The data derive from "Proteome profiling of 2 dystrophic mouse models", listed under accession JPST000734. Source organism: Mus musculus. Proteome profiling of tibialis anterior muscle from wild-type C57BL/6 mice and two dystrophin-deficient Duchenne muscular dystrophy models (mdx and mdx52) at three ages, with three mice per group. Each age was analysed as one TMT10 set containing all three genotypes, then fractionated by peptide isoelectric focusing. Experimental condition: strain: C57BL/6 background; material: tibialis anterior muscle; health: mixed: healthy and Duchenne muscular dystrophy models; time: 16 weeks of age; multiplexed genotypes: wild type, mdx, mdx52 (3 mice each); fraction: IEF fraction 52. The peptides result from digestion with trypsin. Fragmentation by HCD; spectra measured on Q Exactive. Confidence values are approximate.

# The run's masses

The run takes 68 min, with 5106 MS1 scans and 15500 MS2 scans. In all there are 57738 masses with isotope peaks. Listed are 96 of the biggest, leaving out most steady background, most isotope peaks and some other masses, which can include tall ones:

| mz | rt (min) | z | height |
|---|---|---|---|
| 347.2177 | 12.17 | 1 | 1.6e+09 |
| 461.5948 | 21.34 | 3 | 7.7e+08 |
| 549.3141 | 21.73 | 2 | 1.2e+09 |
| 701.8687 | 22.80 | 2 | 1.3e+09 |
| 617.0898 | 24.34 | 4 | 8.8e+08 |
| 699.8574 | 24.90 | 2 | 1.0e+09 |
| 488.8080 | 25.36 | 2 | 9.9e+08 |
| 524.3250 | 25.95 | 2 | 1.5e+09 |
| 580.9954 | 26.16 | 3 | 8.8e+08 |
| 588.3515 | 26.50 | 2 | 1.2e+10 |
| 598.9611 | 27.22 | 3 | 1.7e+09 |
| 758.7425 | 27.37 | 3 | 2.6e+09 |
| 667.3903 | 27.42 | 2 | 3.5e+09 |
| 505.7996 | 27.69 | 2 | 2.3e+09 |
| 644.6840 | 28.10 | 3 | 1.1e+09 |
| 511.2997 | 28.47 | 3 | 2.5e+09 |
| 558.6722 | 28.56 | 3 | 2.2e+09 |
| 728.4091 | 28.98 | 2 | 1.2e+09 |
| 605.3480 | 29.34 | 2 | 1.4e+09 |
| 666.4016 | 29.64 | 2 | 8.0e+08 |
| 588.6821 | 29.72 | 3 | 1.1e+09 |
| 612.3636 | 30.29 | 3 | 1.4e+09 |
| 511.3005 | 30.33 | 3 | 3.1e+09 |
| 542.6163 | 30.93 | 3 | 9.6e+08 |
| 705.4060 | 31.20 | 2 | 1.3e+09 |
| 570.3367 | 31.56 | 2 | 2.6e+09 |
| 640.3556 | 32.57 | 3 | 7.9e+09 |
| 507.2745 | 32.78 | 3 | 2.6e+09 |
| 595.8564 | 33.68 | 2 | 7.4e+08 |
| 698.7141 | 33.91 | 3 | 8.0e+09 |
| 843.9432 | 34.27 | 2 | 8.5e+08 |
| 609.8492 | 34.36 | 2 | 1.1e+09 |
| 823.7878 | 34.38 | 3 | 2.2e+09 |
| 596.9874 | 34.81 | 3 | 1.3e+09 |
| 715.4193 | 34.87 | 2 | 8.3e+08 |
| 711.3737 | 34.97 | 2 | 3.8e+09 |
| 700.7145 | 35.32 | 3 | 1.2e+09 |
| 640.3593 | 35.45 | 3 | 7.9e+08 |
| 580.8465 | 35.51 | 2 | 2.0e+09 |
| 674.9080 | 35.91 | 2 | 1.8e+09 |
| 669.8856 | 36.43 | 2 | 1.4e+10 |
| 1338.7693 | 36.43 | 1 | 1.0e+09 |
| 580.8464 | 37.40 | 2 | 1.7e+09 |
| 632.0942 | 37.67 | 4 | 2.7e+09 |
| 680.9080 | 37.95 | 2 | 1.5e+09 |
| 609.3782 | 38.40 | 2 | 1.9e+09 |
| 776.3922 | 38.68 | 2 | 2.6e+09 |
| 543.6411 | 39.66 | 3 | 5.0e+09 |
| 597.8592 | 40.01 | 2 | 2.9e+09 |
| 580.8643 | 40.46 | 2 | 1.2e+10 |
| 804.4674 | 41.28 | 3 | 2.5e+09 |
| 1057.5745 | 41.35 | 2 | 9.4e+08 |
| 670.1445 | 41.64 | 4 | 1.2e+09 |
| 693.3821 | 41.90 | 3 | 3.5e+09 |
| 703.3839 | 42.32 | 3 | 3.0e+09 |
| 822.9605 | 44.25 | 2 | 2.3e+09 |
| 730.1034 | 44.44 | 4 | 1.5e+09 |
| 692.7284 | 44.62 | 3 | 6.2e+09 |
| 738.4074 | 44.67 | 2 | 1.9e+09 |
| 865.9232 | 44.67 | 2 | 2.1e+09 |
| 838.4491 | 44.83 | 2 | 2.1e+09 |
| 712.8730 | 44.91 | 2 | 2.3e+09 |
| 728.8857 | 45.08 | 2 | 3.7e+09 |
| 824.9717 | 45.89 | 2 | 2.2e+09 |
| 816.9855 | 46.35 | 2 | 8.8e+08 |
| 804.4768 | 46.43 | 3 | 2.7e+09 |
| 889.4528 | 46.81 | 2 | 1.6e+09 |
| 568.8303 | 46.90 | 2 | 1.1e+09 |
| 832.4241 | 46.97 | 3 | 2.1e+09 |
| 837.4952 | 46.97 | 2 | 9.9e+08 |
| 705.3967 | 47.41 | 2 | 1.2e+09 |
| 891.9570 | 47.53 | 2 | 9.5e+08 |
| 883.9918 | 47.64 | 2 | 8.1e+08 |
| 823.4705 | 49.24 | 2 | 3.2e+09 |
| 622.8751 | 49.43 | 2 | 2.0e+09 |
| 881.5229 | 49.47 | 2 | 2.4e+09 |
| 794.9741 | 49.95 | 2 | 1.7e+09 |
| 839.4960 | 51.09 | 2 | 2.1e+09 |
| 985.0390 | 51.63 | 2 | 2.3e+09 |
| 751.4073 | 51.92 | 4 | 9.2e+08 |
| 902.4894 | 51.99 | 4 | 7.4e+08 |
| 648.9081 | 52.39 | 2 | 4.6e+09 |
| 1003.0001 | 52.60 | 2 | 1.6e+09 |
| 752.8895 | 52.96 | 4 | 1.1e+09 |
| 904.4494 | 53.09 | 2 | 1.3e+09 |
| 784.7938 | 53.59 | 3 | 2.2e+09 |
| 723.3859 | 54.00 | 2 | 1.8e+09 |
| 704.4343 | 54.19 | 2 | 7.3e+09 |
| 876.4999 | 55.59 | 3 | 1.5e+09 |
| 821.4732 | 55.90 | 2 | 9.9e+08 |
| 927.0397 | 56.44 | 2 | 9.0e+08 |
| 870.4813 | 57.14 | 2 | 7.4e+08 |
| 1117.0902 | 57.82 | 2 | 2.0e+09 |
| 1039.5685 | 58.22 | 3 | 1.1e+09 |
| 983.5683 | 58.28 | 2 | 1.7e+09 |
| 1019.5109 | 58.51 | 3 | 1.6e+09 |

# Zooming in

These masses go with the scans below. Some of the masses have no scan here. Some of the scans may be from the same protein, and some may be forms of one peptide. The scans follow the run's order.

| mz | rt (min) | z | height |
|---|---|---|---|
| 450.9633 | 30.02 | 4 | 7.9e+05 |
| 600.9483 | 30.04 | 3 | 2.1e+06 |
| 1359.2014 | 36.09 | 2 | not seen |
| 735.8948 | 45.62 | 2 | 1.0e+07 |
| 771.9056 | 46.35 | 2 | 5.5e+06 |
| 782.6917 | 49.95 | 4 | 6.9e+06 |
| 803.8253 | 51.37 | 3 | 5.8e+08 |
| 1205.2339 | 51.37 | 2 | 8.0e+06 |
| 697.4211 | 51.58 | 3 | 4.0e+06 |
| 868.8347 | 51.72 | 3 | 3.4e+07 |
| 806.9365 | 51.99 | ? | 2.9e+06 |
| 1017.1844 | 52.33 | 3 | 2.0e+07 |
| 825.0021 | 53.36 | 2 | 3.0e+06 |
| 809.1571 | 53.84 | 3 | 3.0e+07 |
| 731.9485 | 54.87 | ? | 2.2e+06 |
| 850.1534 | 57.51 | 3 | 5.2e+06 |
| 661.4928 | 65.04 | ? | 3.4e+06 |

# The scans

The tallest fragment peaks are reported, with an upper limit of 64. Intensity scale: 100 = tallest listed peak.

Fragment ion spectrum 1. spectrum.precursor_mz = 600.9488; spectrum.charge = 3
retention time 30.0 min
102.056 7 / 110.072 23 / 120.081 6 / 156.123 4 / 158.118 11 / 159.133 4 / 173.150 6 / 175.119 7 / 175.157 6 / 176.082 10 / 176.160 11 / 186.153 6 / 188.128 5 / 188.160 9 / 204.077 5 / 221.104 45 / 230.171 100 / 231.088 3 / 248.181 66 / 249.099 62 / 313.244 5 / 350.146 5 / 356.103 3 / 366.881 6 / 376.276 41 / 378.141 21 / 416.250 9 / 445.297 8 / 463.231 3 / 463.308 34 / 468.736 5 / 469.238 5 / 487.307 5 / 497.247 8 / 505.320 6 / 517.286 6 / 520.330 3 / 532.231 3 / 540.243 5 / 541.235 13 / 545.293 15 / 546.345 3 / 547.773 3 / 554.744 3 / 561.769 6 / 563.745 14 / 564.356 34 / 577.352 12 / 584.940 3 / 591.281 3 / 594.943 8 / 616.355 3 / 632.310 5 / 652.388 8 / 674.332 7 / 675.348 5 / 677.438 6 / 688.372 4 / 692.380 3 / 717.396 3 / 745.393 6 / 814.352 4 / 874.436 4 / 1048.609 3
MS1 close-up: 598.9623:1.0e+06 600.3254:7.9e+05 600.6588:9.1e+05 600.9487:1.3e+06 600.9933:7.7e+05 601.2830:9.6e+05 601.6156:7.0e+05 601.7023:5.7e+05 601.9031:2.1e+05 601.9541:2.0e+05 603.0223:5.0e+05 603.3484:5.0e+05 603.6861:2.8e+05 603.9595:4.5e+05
Proposed peptides:
- [TMT6plex]-WEEPYHDGGSK[TMT6plex] + a calcium ion in place of two protons (+37.947 Da) (site open) (strong)
Ions assigned: {"376.28": "y(1) +K[TMT6plex]", "463.31": "y(2) +S", "520.33": "y(3) +G", "577.35": "y(4) +G", "416.25": "b(1) +[TMT6plex]-W", "545.29": "b(2) +E", "674.33": "b(3) +E", "445.30": "y(2)-H2O", "594.94": "p-H2O^3", "102.06": "immonium E", "110.07": "immonium H", "230.17": "cleaved tag"}

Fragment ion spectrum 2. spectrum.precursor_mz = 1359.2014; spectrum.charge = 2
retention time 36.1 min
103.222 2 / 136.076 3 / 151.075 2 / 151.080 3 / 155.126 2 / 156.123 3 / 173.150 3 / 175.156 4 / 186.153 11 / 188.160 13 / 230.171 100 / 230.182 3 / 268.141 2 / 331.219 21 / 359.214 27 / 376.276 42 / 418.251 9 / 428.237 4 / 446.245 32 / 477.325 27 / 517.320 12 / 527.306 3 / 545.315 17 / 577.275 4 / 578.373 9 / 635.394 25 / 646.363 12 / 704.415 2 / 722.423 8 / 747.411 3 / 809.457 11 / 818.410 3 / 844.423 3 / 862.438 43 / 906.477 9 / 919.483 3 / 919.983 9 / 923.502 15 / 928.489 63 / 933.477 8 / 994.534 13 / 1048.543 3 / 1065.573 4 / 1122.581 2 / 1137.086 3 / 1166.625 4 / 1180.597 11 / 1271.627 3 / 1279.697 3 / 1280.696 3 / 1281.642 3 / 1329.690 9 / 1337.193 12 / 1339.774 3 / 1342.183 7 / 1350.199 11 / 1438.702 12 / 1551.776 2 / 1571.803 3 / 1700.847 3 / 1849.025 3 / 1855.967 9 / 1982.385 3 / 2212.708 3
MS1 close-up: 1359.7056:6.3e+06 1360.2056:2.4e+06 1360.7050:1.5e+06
Proposed peptides:
- [TMT6plex]-ESVTTDAGRYEITAANSSGTTK[TMT6plex] (very strong)
Ions assigned: {"376.28": "y(1) +K[TMT6plex]", "477.33": "y(2) +T", "578.37": "y(3) +T", "635.39": "y(4) +G", "722.42": "y(5) +S", "809.46": "y(6) +S", "923.50": "y(7) +N", "994.53": "y(8) +A", "1065.57": "y(9) +A", "1166.63": "y(10) +T", "1279.70": "y(11) +I", "1571.80": "y(13) +YE", "1855.97": "y(16) +AGR", "928.49": "y(16)^2", "359.21": "b(1) +[TMT6plex]-E", "446.25": "b(2) +S", "545.32": "b(3) +V", "646.36": "b(4) +T", "747.41": "b(5) +T", "862.44": "b(6) +D", "933.48": "b(7) +A", "1438.70": "b(11)", "1551.78": "b(12) +I", "704.42": "y(5)-H2O", "906.48": "y(7)-NH3", "1048.54": "y(9)-NH3", "919.48": "y(16)-H2O^2", "919.98": "y(16)-NH3^2", "428.24": "b(2)-H2O", "527.31": "b(3)-H2O", "844.42": "b(6)-H2O", "818.41": "b(13)-NH3^2", "331.22": "a(1)", "418.25": "a(2)", "517.32": "a(3)", "1350.20": "p-H2O^2", "136.08": "immonium Y", "230.17": "cleaved tag", "1280.70": "y(11) iso1"}

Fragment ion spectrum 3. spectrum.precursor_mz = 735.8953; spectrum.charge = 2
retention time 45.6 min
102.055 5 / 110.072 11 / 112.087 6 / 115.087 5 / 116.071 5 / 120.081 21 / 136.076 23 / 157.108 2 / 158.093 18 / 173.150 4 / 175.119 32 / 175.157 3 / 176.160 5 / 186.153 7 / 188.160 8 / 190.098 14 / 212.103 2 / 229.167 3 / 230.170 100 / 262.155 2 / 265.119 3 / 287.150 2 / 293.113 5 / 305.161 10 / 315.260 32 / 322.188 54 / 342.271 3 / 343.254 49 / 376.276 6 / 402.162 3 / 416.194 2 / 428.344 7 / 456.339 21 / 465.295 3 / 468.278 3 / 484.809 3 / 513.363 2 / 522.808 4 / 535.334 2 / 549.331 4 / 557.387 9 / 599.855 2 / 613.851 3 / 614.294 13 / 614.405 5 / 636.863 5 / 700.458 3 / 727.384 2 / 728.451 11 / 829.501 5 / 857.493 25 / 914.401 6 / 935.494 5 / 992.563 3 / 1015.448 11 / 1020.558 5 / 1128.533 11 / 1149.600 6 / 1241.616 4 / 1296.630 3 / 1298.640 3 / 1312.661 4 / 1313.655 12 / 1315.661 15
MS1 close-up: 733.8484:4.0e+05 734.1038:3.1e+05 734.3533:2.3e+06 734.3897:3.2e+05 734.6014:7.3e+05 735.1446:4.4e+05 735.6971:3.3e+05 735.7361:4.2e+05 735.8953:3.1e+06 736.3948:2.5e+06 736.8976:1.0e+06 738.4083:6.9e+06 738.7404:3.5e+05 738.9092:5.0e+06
Proposed peptides:
- [TMT6plex]-LITGNEYQ[Deamidated]FR (very strong)
Ions assigned: {"175.12": "y(1) +R", "322.19": "y(2) +F", "614.29": "y(4) +YQ[Deamidated]", "914.40": "y(7) +GNE", "1015.45": "y(8) +T", "1128.53": "y(9) +I", "343.25": "b(1) +[TMT6plex]-L", "456.34": "b(2) +I", "557.39": "b(3) +T", "614.41": "b(4) +G", "728.45": "b(5) +N", "857.49": "b(6) +E", "1020.56": "b(7) +Y", "1149.60": "b(8) +Q[Deamidated]", "157.11": "y(1)-H2O", "158.09": "y(1)-NH3", "305.16": "y(2)-NH3", "315.26": "a(1)", "428.34": "a(2)", "700.46": "a(5)", "829.50": "a(6)", "992.56": "a(7)", "727.38": "p-NH3^2", "265.12": "internal EY-CO", "293.11": "internal EY", "402.16": "internal TGNE", "102.06": "immonium E", "112.09": "immonium R-NH3", "120.08": "immonium F", "136.08": "immonium Y", "230.17": "cleaved tag"}

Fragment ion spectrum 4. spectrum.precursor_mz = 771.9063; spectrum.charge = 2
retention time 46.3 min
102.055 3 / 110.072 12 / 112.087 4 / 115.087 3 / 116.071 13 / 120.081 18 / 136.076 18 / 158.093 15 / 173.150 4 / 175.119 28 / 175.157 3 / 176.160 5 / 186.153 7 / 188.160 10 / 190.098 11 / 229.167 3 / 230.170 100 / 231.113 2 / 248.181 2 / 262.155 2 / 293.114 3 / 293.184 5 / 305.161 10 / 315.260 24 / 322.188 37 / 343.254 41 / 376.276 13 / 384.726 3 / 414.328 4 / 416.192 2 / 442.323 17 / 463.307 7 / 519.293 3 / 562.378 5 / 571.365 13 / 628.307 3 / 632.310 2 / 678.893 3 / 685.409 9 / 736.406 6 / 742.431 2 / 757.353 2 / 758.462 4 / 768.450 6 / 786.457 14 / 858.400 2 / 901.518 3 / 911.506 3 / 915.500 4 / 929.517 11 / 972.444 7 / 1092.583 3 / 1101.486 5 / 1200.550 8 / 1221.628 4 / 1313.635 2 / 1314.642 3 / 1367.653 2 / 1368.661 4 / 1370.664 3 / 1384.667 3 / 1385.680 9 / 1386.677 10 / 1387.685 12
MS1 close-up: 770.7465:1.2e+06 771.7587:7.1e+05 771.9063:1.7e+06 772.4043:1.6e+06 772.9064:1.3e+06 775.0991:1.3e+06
Proposed peptides:
- [TMT6plex]-LVENTE[Methyl]YEFR (moderate)
- [TMT6plex]-LVENTEYE[Methyl]FR (very weak)
These differ only in where the modification sits.
Ions assigned, taking the likeliest candidate: {"175.12": "y(1) +R", "322.19": "y(2) +F", "757.35": "y(5) +E[Methyl]YE", "858.40": "y(6) +T", "972.44": "y(7) +N", "1101.49": "y(8) +E", "1200.55": "y(9) +V", "343.25": "b(1) +[TMT6plex]-L", "442.32": "b(2) +V", "571.37": "b(3) +E", "685.41": "b(4) +N", "786.46": "b(5) +T", "929.52": "b(6) +E[Methyl]", "1092.58": "b(7) +Y", "1221.63": "b(8) +E", "158.09": "y(1)-NH3", "305.16": "y(2)-NH3", "768.45": "b(5)-H2O", "911.51": "b(6)-H2O", "315.26": "a(1)", "414.33": "a(2)", "758.46": "a(5)", "901.52": "a(6)", "293.11": "internal YE", "102.06": "immonium E", "112.09": "immonium R-NH3", "120.08": "immonium F", "136.08": "immonium Y", "230.17": "cleaved tag"}

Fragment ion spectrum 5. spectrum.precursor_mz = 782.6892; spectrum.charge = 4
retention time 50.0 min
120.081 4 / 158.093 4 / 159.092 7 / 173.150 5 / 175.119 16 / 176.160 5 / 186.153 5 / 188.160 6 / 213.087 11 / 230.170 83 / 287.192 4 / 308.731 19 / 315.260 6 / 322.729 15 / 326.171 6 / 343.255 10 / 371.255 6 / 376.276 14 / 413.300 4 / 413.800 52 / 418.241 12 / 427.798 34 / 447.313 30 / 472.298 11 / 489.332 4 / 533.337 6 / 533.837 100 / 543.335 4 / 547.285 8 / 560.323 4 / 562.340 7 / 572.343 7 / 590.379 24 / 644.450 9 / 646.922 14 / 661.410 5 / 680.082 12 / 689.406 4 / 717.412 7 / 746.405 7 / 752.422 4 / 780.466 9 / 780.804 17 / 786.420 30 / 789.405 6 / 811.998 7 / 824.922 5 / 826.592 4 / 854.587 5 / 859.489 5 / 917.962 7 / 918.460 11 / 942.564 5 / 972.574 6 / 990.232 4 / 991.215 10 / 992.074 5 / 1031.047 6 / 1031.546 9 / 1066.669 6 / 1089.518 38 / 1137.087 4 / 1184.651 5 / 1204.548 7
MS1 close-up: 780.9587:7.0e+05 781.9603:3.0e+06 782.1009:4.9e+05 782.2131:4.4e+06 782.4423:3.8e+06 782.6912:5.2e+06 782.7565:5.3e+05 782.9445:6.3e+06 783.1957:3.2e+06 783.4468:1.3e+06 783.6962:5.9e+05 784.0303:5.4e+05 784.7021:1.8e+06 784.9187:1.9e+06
Proposed peptides:
- [TMT6plex]-GK[TMT6plex]PIPDIIWSK[TMT6plex]DGNELEETAAR via the M+1 peak (very strong)
Ions assigned: {"175.12": "y(1) +R", "418.24": "y(4) +TAA", "547.29": "y(5) +E", "789.41": "y(7) +LE", "918.46": "y(8) +E", "1089.52": "y(10) +GN", "1204.55": "y(11) +D", "824.92": "y(13)^2 +SK[TMT6plex]", "917.96": "y(14)^2 +W", "1031.05": "y(16)^2 +II", "1137.09": "y(18)^2 +PD", "287.19": "b(1) +[TMT6plex]-G", "644.45": "b(2) +K[TMT6plex]", "322.73": "b(2)^2", "371.26": "b(3)^2 +P", "854.59": "b(4) +I", "427.80": "b(4)^2", "1066.67": "b(6) +PD", "533.84": "b(6)^2", "590.38": "b(7)^2 +I", "646.92": "b(8)^2 +I", "680.08": "b(12)^3", "158.09": "y(1)-NH3", "826.59": "a(4)", "213.09": "internal PD", "326.17": "internal IPD", "560.32": "internal SK[TMT6plex]D", "746.41": "internal WSK[TMT6plex]D", "159.09": "immonium W", "230.17": "cleaved tag", "1031.55": "y(16)^2 iso1"}

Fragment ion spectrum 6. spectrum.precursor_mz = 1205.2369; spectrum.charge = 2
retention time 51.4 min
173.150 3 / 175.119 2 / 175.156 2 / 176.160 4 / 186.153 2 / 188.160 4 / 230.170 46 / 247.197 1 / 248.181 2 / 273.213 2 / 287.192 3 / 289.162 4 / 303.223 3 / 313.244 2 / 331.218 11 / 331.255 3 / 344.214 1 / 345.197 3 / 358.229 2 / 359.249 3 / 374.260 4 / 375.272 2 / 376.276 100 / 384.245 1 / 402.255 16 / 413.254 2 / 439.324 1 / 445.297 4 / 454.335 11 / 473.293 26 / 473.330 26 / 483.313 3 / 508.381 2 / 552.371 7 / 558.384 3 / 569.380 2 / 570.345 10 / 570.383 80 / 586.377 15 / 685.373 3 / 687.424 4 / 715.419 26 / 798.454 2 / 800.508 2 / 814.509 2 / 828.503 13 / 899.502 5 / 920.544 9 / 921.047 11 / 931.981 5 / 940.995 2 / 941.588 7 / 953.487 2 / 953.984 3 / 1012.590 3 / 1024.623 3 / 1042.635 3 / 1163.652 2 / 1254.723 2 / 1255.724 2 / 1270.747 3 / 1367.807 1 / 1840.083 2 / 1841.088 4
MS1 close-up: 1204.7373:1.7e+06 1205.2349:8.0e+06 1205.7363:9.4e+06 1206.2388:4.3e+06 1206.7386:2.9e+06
Proposed peptides:
- [TMT6plex]-TAAIEIITLDK[TMT6plex]PDPPK[TMT6plex] (very strong)
Ions assigned: {"376.28": "y(1) +K[TMT6plex]", "473.33": "y(2) +P", "570.38": "y(3) +P", "331.22": "b(1) +[TMT6plex]-T", "402.26": "b(2) +A", "473.29": "b(3) +A", "586.38": "b(4) +I", "715.42": "b(5) +E", "828.50": "b(6) +I", "941.59": "b(7) +I", "1042.64": "b(8) +T", "1270.75": "b(10) +LD", "814.51": "b(11)^2 +K[TMT6plex]", "1840.08": "b(13) +PD", "920.54": "b(13)^2", "359.25": "y(1)-NH3", "552.37": "y(3)-H2O", "384.25": "b(2)-H2O", "1024.62": "b(8)-H2O", "303.22": "a(1)", "374.26": "a(2)", "445.30": "a(3)", "558.38": "a(4)", "687.42": "a(5)", "800.51": "a(6)", "570.35": "internal DK[TMT6plex]P", "685.37": "internal DK[TMT6plex]PD", "230.17": "cleaved tag", "921.05": "b(13)^2 iso1", "1841.09": "b(13) iso1"}

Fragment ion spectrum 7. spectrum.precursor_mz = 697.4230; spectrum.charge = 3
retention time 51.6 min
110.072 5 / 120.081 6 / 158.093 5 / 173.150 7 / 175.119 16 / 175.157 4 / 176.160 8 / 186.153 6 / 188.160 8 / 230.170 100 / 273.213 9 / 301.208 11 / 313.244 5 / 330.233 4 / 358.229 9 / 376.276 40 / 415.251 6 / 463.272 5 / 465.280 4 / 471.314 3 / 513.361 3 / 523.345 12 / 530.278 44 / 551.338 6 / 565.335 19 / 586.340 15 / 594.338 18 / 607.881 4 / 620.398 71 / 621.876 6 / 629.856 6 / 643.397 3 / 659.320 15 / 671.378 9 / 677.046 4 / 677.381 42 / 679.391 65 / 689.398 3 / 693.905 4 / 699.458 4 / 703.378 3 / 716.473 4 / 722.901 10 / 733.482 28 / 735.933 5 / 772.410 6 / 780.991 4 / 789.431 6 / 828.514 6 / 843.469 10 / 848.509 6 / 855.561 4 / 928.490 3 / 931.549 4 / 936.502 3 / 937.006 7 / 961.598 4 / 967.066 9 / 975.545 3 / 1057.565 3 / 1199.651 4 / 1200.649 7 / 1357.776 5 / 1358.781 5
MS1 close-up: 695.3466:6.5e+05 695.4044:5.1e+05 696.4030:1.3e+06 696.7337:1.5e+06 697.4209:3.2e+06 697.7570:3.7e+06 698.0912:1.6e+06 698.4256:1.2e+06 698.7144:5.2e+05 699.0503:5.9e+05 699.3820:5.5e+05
Proposed peptides:
- [TMT6plex]-ANDQ[Deamidated]LK[TMT6plex]IDIPFK[TMT6plex] (very strong)
Ions assigned: {"376.28": "y(1) +K[TMT6plex]", "523.35": "y(2) +F", "620.40": "y(3) +P", "733.48": "y(4) +I", "848.51": "y(5) +D", "961.60": "y(6) +I", "716.47": "y(8)^2 +LK[TMT6plex]", "780.99": "y(9)^2 +Q[Deamidated]", "301.21": "b(1) +[TMT6plex]-A", "415.25": "b(2) +N", "530.28": "b(3) +D", "659.32": "b(4) +Q[Deamidated]", "772.41": "b(5) +L", "565.34": "b(6)^2 +K[TMT6plex]", "621.88": "b(7)^2 +I", "1357.78": "b(8) +D", "679.39": "b(8)^2", "735.93": "b(9)^2 +I", "273.21": "a(1)", "699.46": "internal LK[TMT6plex]ID", "120.08": "immonium F", "230.17": "cleaved tag", "1358.78": "b(8) iso1"}

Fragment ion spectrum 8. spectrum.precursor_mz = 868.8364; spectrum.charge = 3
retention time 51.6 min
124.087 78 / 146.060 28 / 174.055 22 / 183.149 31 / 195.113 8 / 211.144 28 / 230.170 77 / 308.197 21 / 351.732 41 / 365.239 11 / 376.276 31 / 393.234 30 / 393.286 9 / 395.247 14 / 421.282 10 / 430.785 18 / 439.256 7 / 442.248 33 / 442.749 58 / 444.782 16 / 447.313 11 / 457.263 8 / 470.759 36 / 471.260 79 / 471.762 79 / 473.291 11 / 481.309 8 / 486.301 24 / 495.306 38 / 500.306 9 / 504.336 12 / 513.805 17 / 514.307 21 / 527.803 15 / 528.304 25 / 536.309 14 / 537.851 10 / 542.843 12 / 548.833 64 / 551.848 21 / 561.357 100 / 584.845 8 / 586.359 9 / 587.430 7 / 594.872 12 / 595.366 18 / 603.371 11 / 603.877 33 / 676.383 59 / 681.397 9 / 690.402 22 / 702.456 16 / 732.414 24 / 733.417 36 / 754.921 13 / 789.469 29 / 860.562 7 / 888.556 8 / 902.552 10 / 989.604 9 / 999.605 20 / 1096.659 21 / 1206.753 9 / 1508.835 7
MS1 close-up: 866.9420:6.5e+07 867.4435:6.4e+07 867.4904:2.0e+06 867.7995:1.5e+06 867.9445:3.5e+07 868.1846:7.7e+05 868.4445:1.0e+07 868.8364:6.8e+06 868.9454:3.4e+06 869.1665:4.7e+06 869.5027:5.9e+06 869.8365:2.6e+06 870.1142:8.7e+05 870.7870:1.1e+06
Proposed peptides:
- [TMT6plex]-K[TMT6plex]DSVTLSW[Trp->Kynurenin]EPPLIDGGAK[TMT6plex] (strong)
Ions assigned: {"376.28": "y(1) +K[TMT6plex]", "447.31": "y(2) +A", "504.34": "y(3) +G", "561.36": "y(4) +G", "676.38": "y(5) +D", "789.47": "y(6) +I", "902.55": "y(7) +L", "999.61": "y(8) +P", "500.31": "y(8)^2", "1096.66": "y(9) +P", "548.83": "y(9)^2", "587.43": "b(1) +[TMT6plex]-K[TMT6plex]", "702.46": "b(2) +D", "351.73": "b(2)^2", "395.25": "b(3)^2 +S", "888.56": "b(4) +V", "444.78": "b(4)^2", "989.60": "b(5) +T", "495.31": "b(5)^2", "551.85": "b(6)^2 +L", "595.37": "b(7)^2 +S", "690.40": "b(8)^2 +W[Trp->Kynurenin]", "1508.84": "b(9) +E", "754.92": "b(9)^2", "486.30": "b(5)-H2O^2", "542.84": "b(6)-H2O^2", "586.36": "b(7)-H2O^2", "681.40": "b(8)-H2O^2", "860.56": "a(4)", "183.15": "internal PL-CO", "195.11": "internal PP", "211.14": "internal PL", "308.20": "internal PPL", "421.28": "internal PPLI", "439.26": "internal PLID", "536.31": "internal PPLID", "230.17": "cleaved tag"}

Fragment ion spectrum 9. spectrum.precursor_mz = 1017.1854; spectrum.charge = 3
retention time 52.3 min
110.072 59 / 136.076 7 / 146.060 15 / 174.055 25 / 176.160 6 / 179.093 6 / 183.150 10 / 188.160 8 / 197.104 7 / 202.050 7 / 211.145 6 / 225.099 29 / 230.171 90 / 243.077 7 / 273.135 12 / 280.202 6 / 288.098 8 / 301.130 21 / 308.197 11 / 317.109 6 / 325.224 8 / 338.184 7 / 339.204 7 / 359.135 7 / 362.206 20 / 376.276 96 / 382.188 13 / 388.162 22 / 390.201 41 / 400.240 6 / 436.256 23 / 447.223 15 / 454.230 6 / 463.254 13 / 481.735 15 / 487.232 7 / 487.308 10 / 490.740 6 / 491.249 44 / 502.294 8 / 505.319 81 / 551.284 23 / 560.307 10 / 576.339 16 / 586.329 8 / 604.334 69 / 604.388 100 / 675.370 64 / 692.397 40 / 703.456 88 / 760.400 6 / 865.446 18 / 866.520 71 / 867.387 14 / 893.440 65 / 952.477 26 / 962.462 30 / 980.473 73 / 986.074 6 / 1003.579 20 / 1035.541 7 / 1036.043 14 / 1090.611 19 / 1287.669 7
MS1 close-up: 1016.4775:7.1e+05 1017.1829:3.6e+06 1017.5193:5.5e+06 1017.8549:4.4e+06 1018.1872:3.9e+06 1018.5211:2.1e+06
Proposed peptides:
- [TMT6plex]-C[Carbamidomethyl]TLAW[Dioxidation]SPPLQDGGSDISHYVVEK[TMT6plex] (strong)
Ions assigned: {"376.28": "y(1) +K[TMT6plex]", "505.32": "y(2) +E", "604.39": "y(3) +V", "703.46": "y(4) +V", "866.52": "y(5) +Y", "1003.58": "y(6) +H", "502.29": "y(6)^2", "1090.61": "y(7) +S", "760.40": "y(12)^2", "1035.54": "y(17)^2", "390.20": "b(1) +[TMT6plex]-C[Carbamidomethyl]", "491.25": "b(2) +T", "604.33": "b(3) +L", "675.37": "b(4) +A", "893.44": "b(5) +W[Dioxidation]", "980.47": "b(6) +S", "1287.67": "b(9) +PPL", "487.31": "y(2)-H2O", "586.33": "b(3)-H2O", "962.46": "b(6)-H2O", "362.21": "a(1)", "463.25": "a(2)", "576.34": "a(3)", "865.45": "a(5)", "952.48": "a(6)", "183.15": "internal PL-CO", "197.10": "internal SH-CO", "211.15": "internal PL", "225.10": "internal SH", "273.14": "internal HY-CO", "301.13": "internal HY", "308.20": "internal PPL", "317.11": "internal DGGS", "338.18": "internal ISH", "339.20": "internal PLQ", "388.16": "internal SHY", "436.26": "internal PPLQ", "454.23": "internal PLQD", "487.23": "internal SHYV", "551.28": "internal PPLQD", "110.07": "immonium H", "136.08": "immonium Y", "230.17": "cleaved tag", "1036.04": "y(17)^2 iso1"}

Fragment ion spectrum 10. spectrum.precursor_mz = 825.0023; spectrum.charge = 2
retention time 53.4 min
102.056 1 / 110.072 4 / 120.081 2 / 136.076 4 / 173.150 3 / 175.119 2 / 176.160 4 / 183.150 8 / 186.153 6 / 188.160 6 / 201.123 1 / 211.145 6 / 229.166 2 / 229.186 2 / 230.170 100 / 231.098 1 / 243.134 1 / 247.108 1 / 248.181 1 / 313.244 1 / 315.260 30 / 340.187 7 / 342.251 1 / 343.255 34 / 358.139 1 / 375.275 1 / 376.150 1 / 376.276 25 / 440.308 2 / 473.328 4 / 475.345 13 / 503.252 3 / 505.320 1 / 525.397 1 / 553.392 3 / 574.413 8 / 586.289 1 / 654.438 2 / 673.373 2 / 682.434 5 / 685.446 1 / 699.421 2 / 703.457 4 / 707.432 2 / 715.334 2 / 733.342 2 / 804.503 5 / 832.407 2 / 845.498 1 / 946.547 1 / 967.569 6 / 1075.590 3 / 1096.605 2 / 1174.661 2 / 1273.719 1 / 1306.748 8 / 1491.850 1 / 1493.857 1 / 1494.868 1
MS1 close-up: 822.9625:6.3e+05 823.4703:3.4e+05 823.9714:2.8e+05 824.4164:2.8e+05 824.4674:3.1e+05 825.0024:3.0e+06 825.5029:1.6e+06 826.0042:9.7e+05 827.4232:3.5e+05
Proposed peptides:
- [TMT6plex]-LPLEYTEVVK[TMT6plex] (very strong)
Ions assigned: {"376.28": "y(1) +K[TMT6plex]", "475.35": "y(2) +V", "574.41": "y(3) +V", "703.46": "y(4) +E", "804.50": "y(5) +T", "967.57": "y(6) +Y", "1096.61": "y(7) +E", "1306.75": "y(9) +PL", "343.26": "b(1) +[TMT6plex]-L", "440.31": "b(2) +P", "553.39": "b(3) +L", "682.43": "b(4) +E", "845.50": "b(5) +Y", "946.55": "b(6) +T", "1075.59": "b(7) +E", "1174.66": "b(8) +V", "1273.72": "b(9) +V", "685.45": "y(4)-H2O", "315.26": "a(1)", "525.40": "a(3)", "654.44": "a(4)", "183.15": "internal PL-CO", "211.15": "internal PL", "231.10": "internal TE", "243.13": "internal LE", "340.19": "internal PLE", "503.25": "internal PLEY", "733.34": "internal PLEYTE", "102.06": "immonium E", "136.08": "immonium Y", "230.17": "cleaved tag"}

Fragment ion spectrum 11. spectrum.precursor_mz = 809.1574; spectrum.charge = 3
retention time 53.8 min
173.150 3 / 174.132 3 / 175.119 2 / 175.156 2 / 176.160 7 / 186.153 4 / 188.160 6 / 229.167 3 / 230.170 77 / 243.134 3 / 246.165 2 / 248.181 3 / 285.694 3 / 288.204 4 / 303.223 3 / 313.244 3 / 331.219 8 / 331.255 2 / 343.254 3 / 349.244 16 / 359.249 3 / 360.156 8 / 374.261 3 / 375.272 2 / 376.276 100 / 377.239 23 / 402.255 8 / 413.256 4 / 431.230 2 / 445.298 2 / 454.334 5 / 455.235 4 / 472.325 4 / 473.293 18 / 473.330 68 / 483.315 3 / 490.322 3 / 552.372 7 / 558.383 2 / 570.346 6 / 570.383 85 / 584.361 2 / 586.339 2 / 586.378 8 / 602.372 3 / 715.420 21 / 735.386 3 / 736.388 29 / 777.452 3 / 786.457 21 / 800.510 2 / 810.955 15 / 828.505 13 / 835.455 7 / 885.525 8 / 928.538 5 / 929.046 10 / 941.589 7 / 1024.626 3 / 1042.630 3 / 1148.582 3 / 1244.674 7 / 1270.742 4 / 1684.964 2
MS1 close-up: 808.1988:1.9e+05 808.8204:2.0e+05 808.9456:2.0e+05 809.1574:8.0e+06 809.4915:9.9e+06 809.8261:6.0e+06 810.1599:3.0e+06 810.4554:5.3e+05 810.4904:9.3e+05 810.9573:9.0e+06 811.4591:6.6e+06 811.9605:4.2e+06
Relative to scan 6, this peptide measures about 15.99 Da heavier. The peaks in common include scan 6's b(5), b(6), b(7), b(8), b(10), y(1), y(2) and y(3). Shifted by that mass, divided by the ion's charge: scan 6's b(13)^2 to 928.54.
Proposed peptides:
- [TMT6plex]-TAAIEIITLDK[TMT6plex]P[Oxidation]DPPK[TMT6plex] (moderate)
Ions assigned: {"376.28": "y(1) +K[TMT6plex]", "473.33": "y(2) +P", "570.38": "y(3) +P", "285.69": "y(3)^2", "331.22": "b(1) +[TMT6plex]-T", "402.26": "b(2) +A", "473.29": "b(3) +A", "586.38": "b(4) +I", "715.42": "b(5) +E", "828.51": "b(6) +I", "941.59": "b(7) +I", "1042.63": "b(8) +T", "1270.74": "b(10) +LD", "928.54": "b(13)^2 +K[TMT6plex]P[Oxidation]D", "359.25": "y(1)-NH3", "552.37": "y(3)-H2O", "1024.63": "b(8)-H2O", "303.22": "a(1)", "374.26": "a(2)", "445.30": "a(3)", "558.38": "a(4)", "800.51": "a(6)", "243.13": "internal IE", "586.34": "internal DK[TMT6plex]P[Oxidation]", "230.17": "cleaved tag", "929.05": "b(13)^2 iso1"}

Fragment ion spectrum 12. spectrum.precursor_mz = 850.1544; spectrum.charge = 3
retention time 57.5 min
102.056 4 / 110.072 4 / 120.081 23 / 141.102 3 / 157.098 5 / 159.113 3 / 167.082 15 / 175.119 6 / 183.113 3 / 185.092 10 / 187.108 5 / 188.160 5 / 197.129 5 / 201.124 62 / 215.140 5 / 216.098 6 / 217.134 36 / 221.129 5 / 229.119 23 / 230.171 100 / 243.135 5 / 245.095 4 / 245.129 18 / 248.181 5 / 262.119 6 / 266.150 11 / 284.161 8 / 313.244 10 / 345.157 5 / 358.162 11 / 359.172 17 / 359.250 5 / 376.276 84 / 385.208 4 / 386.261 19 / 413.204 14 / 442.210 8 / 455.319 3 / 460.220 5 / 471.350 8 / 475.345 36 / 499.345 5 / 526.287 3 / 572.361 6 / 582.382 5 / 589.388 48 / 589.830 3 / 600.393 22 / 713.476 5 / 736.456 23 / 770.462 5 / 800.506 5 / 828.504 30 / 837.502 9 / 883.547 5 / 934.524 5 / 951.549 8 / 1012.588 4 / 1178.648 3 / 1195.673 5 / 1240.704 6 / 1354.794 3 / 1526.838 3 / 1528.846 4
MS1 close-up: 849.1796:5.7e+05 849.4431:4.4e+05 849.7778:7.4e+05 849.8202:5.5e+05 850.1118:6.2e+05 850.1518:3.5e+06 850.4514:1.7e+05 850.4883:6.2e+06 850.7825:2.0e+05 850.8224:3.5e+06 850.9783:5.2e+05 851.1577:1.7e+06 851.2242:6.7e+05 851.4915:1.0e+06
Proposed peptides:
- DIEIK[TMT6plex]PSVELPFNTFNVK[TMT6plex] (very strong)
Ions assigned: {"376.28": "y(1) +K[TMT6plex]", "475.35": "y(2) +V", "589.39": "y(3) +N", "736.46": "y(4) +F", "837.50": "y(5) +T", "951.55": "y(6) +N", "1195.67": "y(8) +PF", "229.12": "b(2) +DI", "358.16": "b(3) +E", "828.50": "b(5) +IK[TMT6plex]", "1012.59": "b(7) +PS", "1240.70": "b(9) +VE", "359.25": "y(1)-NH3", "572.36": "y(3)-NH3", "934.52": "y(6)-NH3", "1178.65": "y(8)-NH3", "589.83": "y(8)-NH3^2", "201.12": "a(2)", "800.51": "a(5)", "157.10": "internal PS-CO", "159.11": "internal SV-CO", "167.08": "internal PS-H2O", "185.09": "internal PS", "187.11": "internal SV", "215.14": "internal IE-CO", "216.10": "internal NT", "217.13": "internal PF-CO", "243.14": "internal IE", "245.13": "internal PF", "262.12": "internal FN", "266.15": "internal PSV-H2O", "284.16": "internal PSV", "359.17": "internal PFN", "413.20": "internal PSVE", "455.32": "internal K[TMT6plex]P", "460.22": "internal PFNT", "471.35": "internal IK[TMT6plex]", "526.29": "internal PSVEL", "582.38": "internal EIK[TMT6plex]-H2O", "600.39": "internal EIK[TMT6plex]", "713.48": "internal IEIK[TMT6plex]", "102.06": "immonium E", "120.08": "immonium F", "230.17": "cleaved tag"}

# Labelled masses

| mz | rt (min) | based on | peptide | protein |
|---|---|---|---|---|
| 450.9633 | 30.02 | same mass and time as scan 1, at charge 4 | [TMT6plex]-WEEPYHDGGSK[TMT6plex] + a calcium ion in place of two protons (+37.947 Da) (site open) | Ttn |
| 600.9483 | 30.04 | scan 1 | [TMT6plex]-WEEPYHDGGSK[TMT6plex], carrying a calcium ion in place of two protons (+37.947 Da) at an undetermined site | Ttn |
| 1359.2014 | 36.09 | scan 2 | [TMT6plex]-ESVTTDAGRYEITAANSSGTTK[TMT6plex] | Ttn |
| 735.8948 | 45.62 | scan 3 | [TMT6plex]-LITGNEYQ[Deamidated]FR | Ttn |
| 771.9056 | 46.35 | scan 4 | [TMT6plex]-LVENTE[Methyl]YEFR (site uncertain) | Ttn |
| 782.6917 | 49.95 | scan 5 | [TMT6plex]-GK[TMT6plex]PIPDIIWSK[TMT6plex]DGNELEETAAR via the M+1 peak | Ttn |
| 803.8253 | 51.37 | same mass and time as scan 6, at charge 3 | [TMT6plex]-TAAIEIITLDK[TMT6plex]PDPPK[TMT6plex] | Ttn |
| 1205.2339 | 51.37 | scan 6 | [TMT6plex]-TAAIEIITLDK[TMT6plex]PDPPK[TMT6plex] | Ttn |
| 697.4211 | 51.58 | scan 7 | [TMT6plex]-ANDQ[Deamidated]LK[TMT6plex]IDIPFK[TMT6plex] | Ttn |
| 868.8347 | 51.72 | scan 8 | [TMT6plex]-K[TMT6plex]DSVTLSW[Trp->Kynurenin]EPPLIDGGAK[TMT6plex] | Ttn |
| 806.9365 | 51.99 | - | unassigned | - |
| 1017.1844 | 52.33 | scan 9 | [TMT6plex]-C[Carbamidomethyl]TLAW[Dioxidation]SPPLQDGGSDISHYVVEK[TMT6plex] | Ttn |
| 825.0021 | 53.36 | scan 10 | [TMT6plex]-LPLEYTEVVK[TMT6plex] | Ttn |
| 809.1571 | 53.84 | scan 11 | [TMT6plex]-TAAIEIITLDK[TMT6plex]P[Oxidation]DPPK[TMT6plex] (uncertain) | Ttn, if the peptide is right |
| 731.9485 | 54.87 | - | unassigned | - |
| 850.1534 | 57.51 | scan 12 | DIEIK[TMT6plex]PSVELPFNTFNVK[TMT6plex] | Ttn |
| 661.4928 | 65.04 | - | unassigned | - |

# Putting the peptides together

- Scans 1, 2, 3, 4, 5, 6, 7, 8, 9, 10 and 12: 11 peptides of Titin (Ttn, A2ASS6). These scans cover residues 25101-25116, 25525-25547, 26522-26543, 27001-27018, 27179-27208, 28327-28348, 28663-28672, 29905-29914, 30397-30406 and 30650-30660 of its 35213 residues. Scan 11 may belong here too.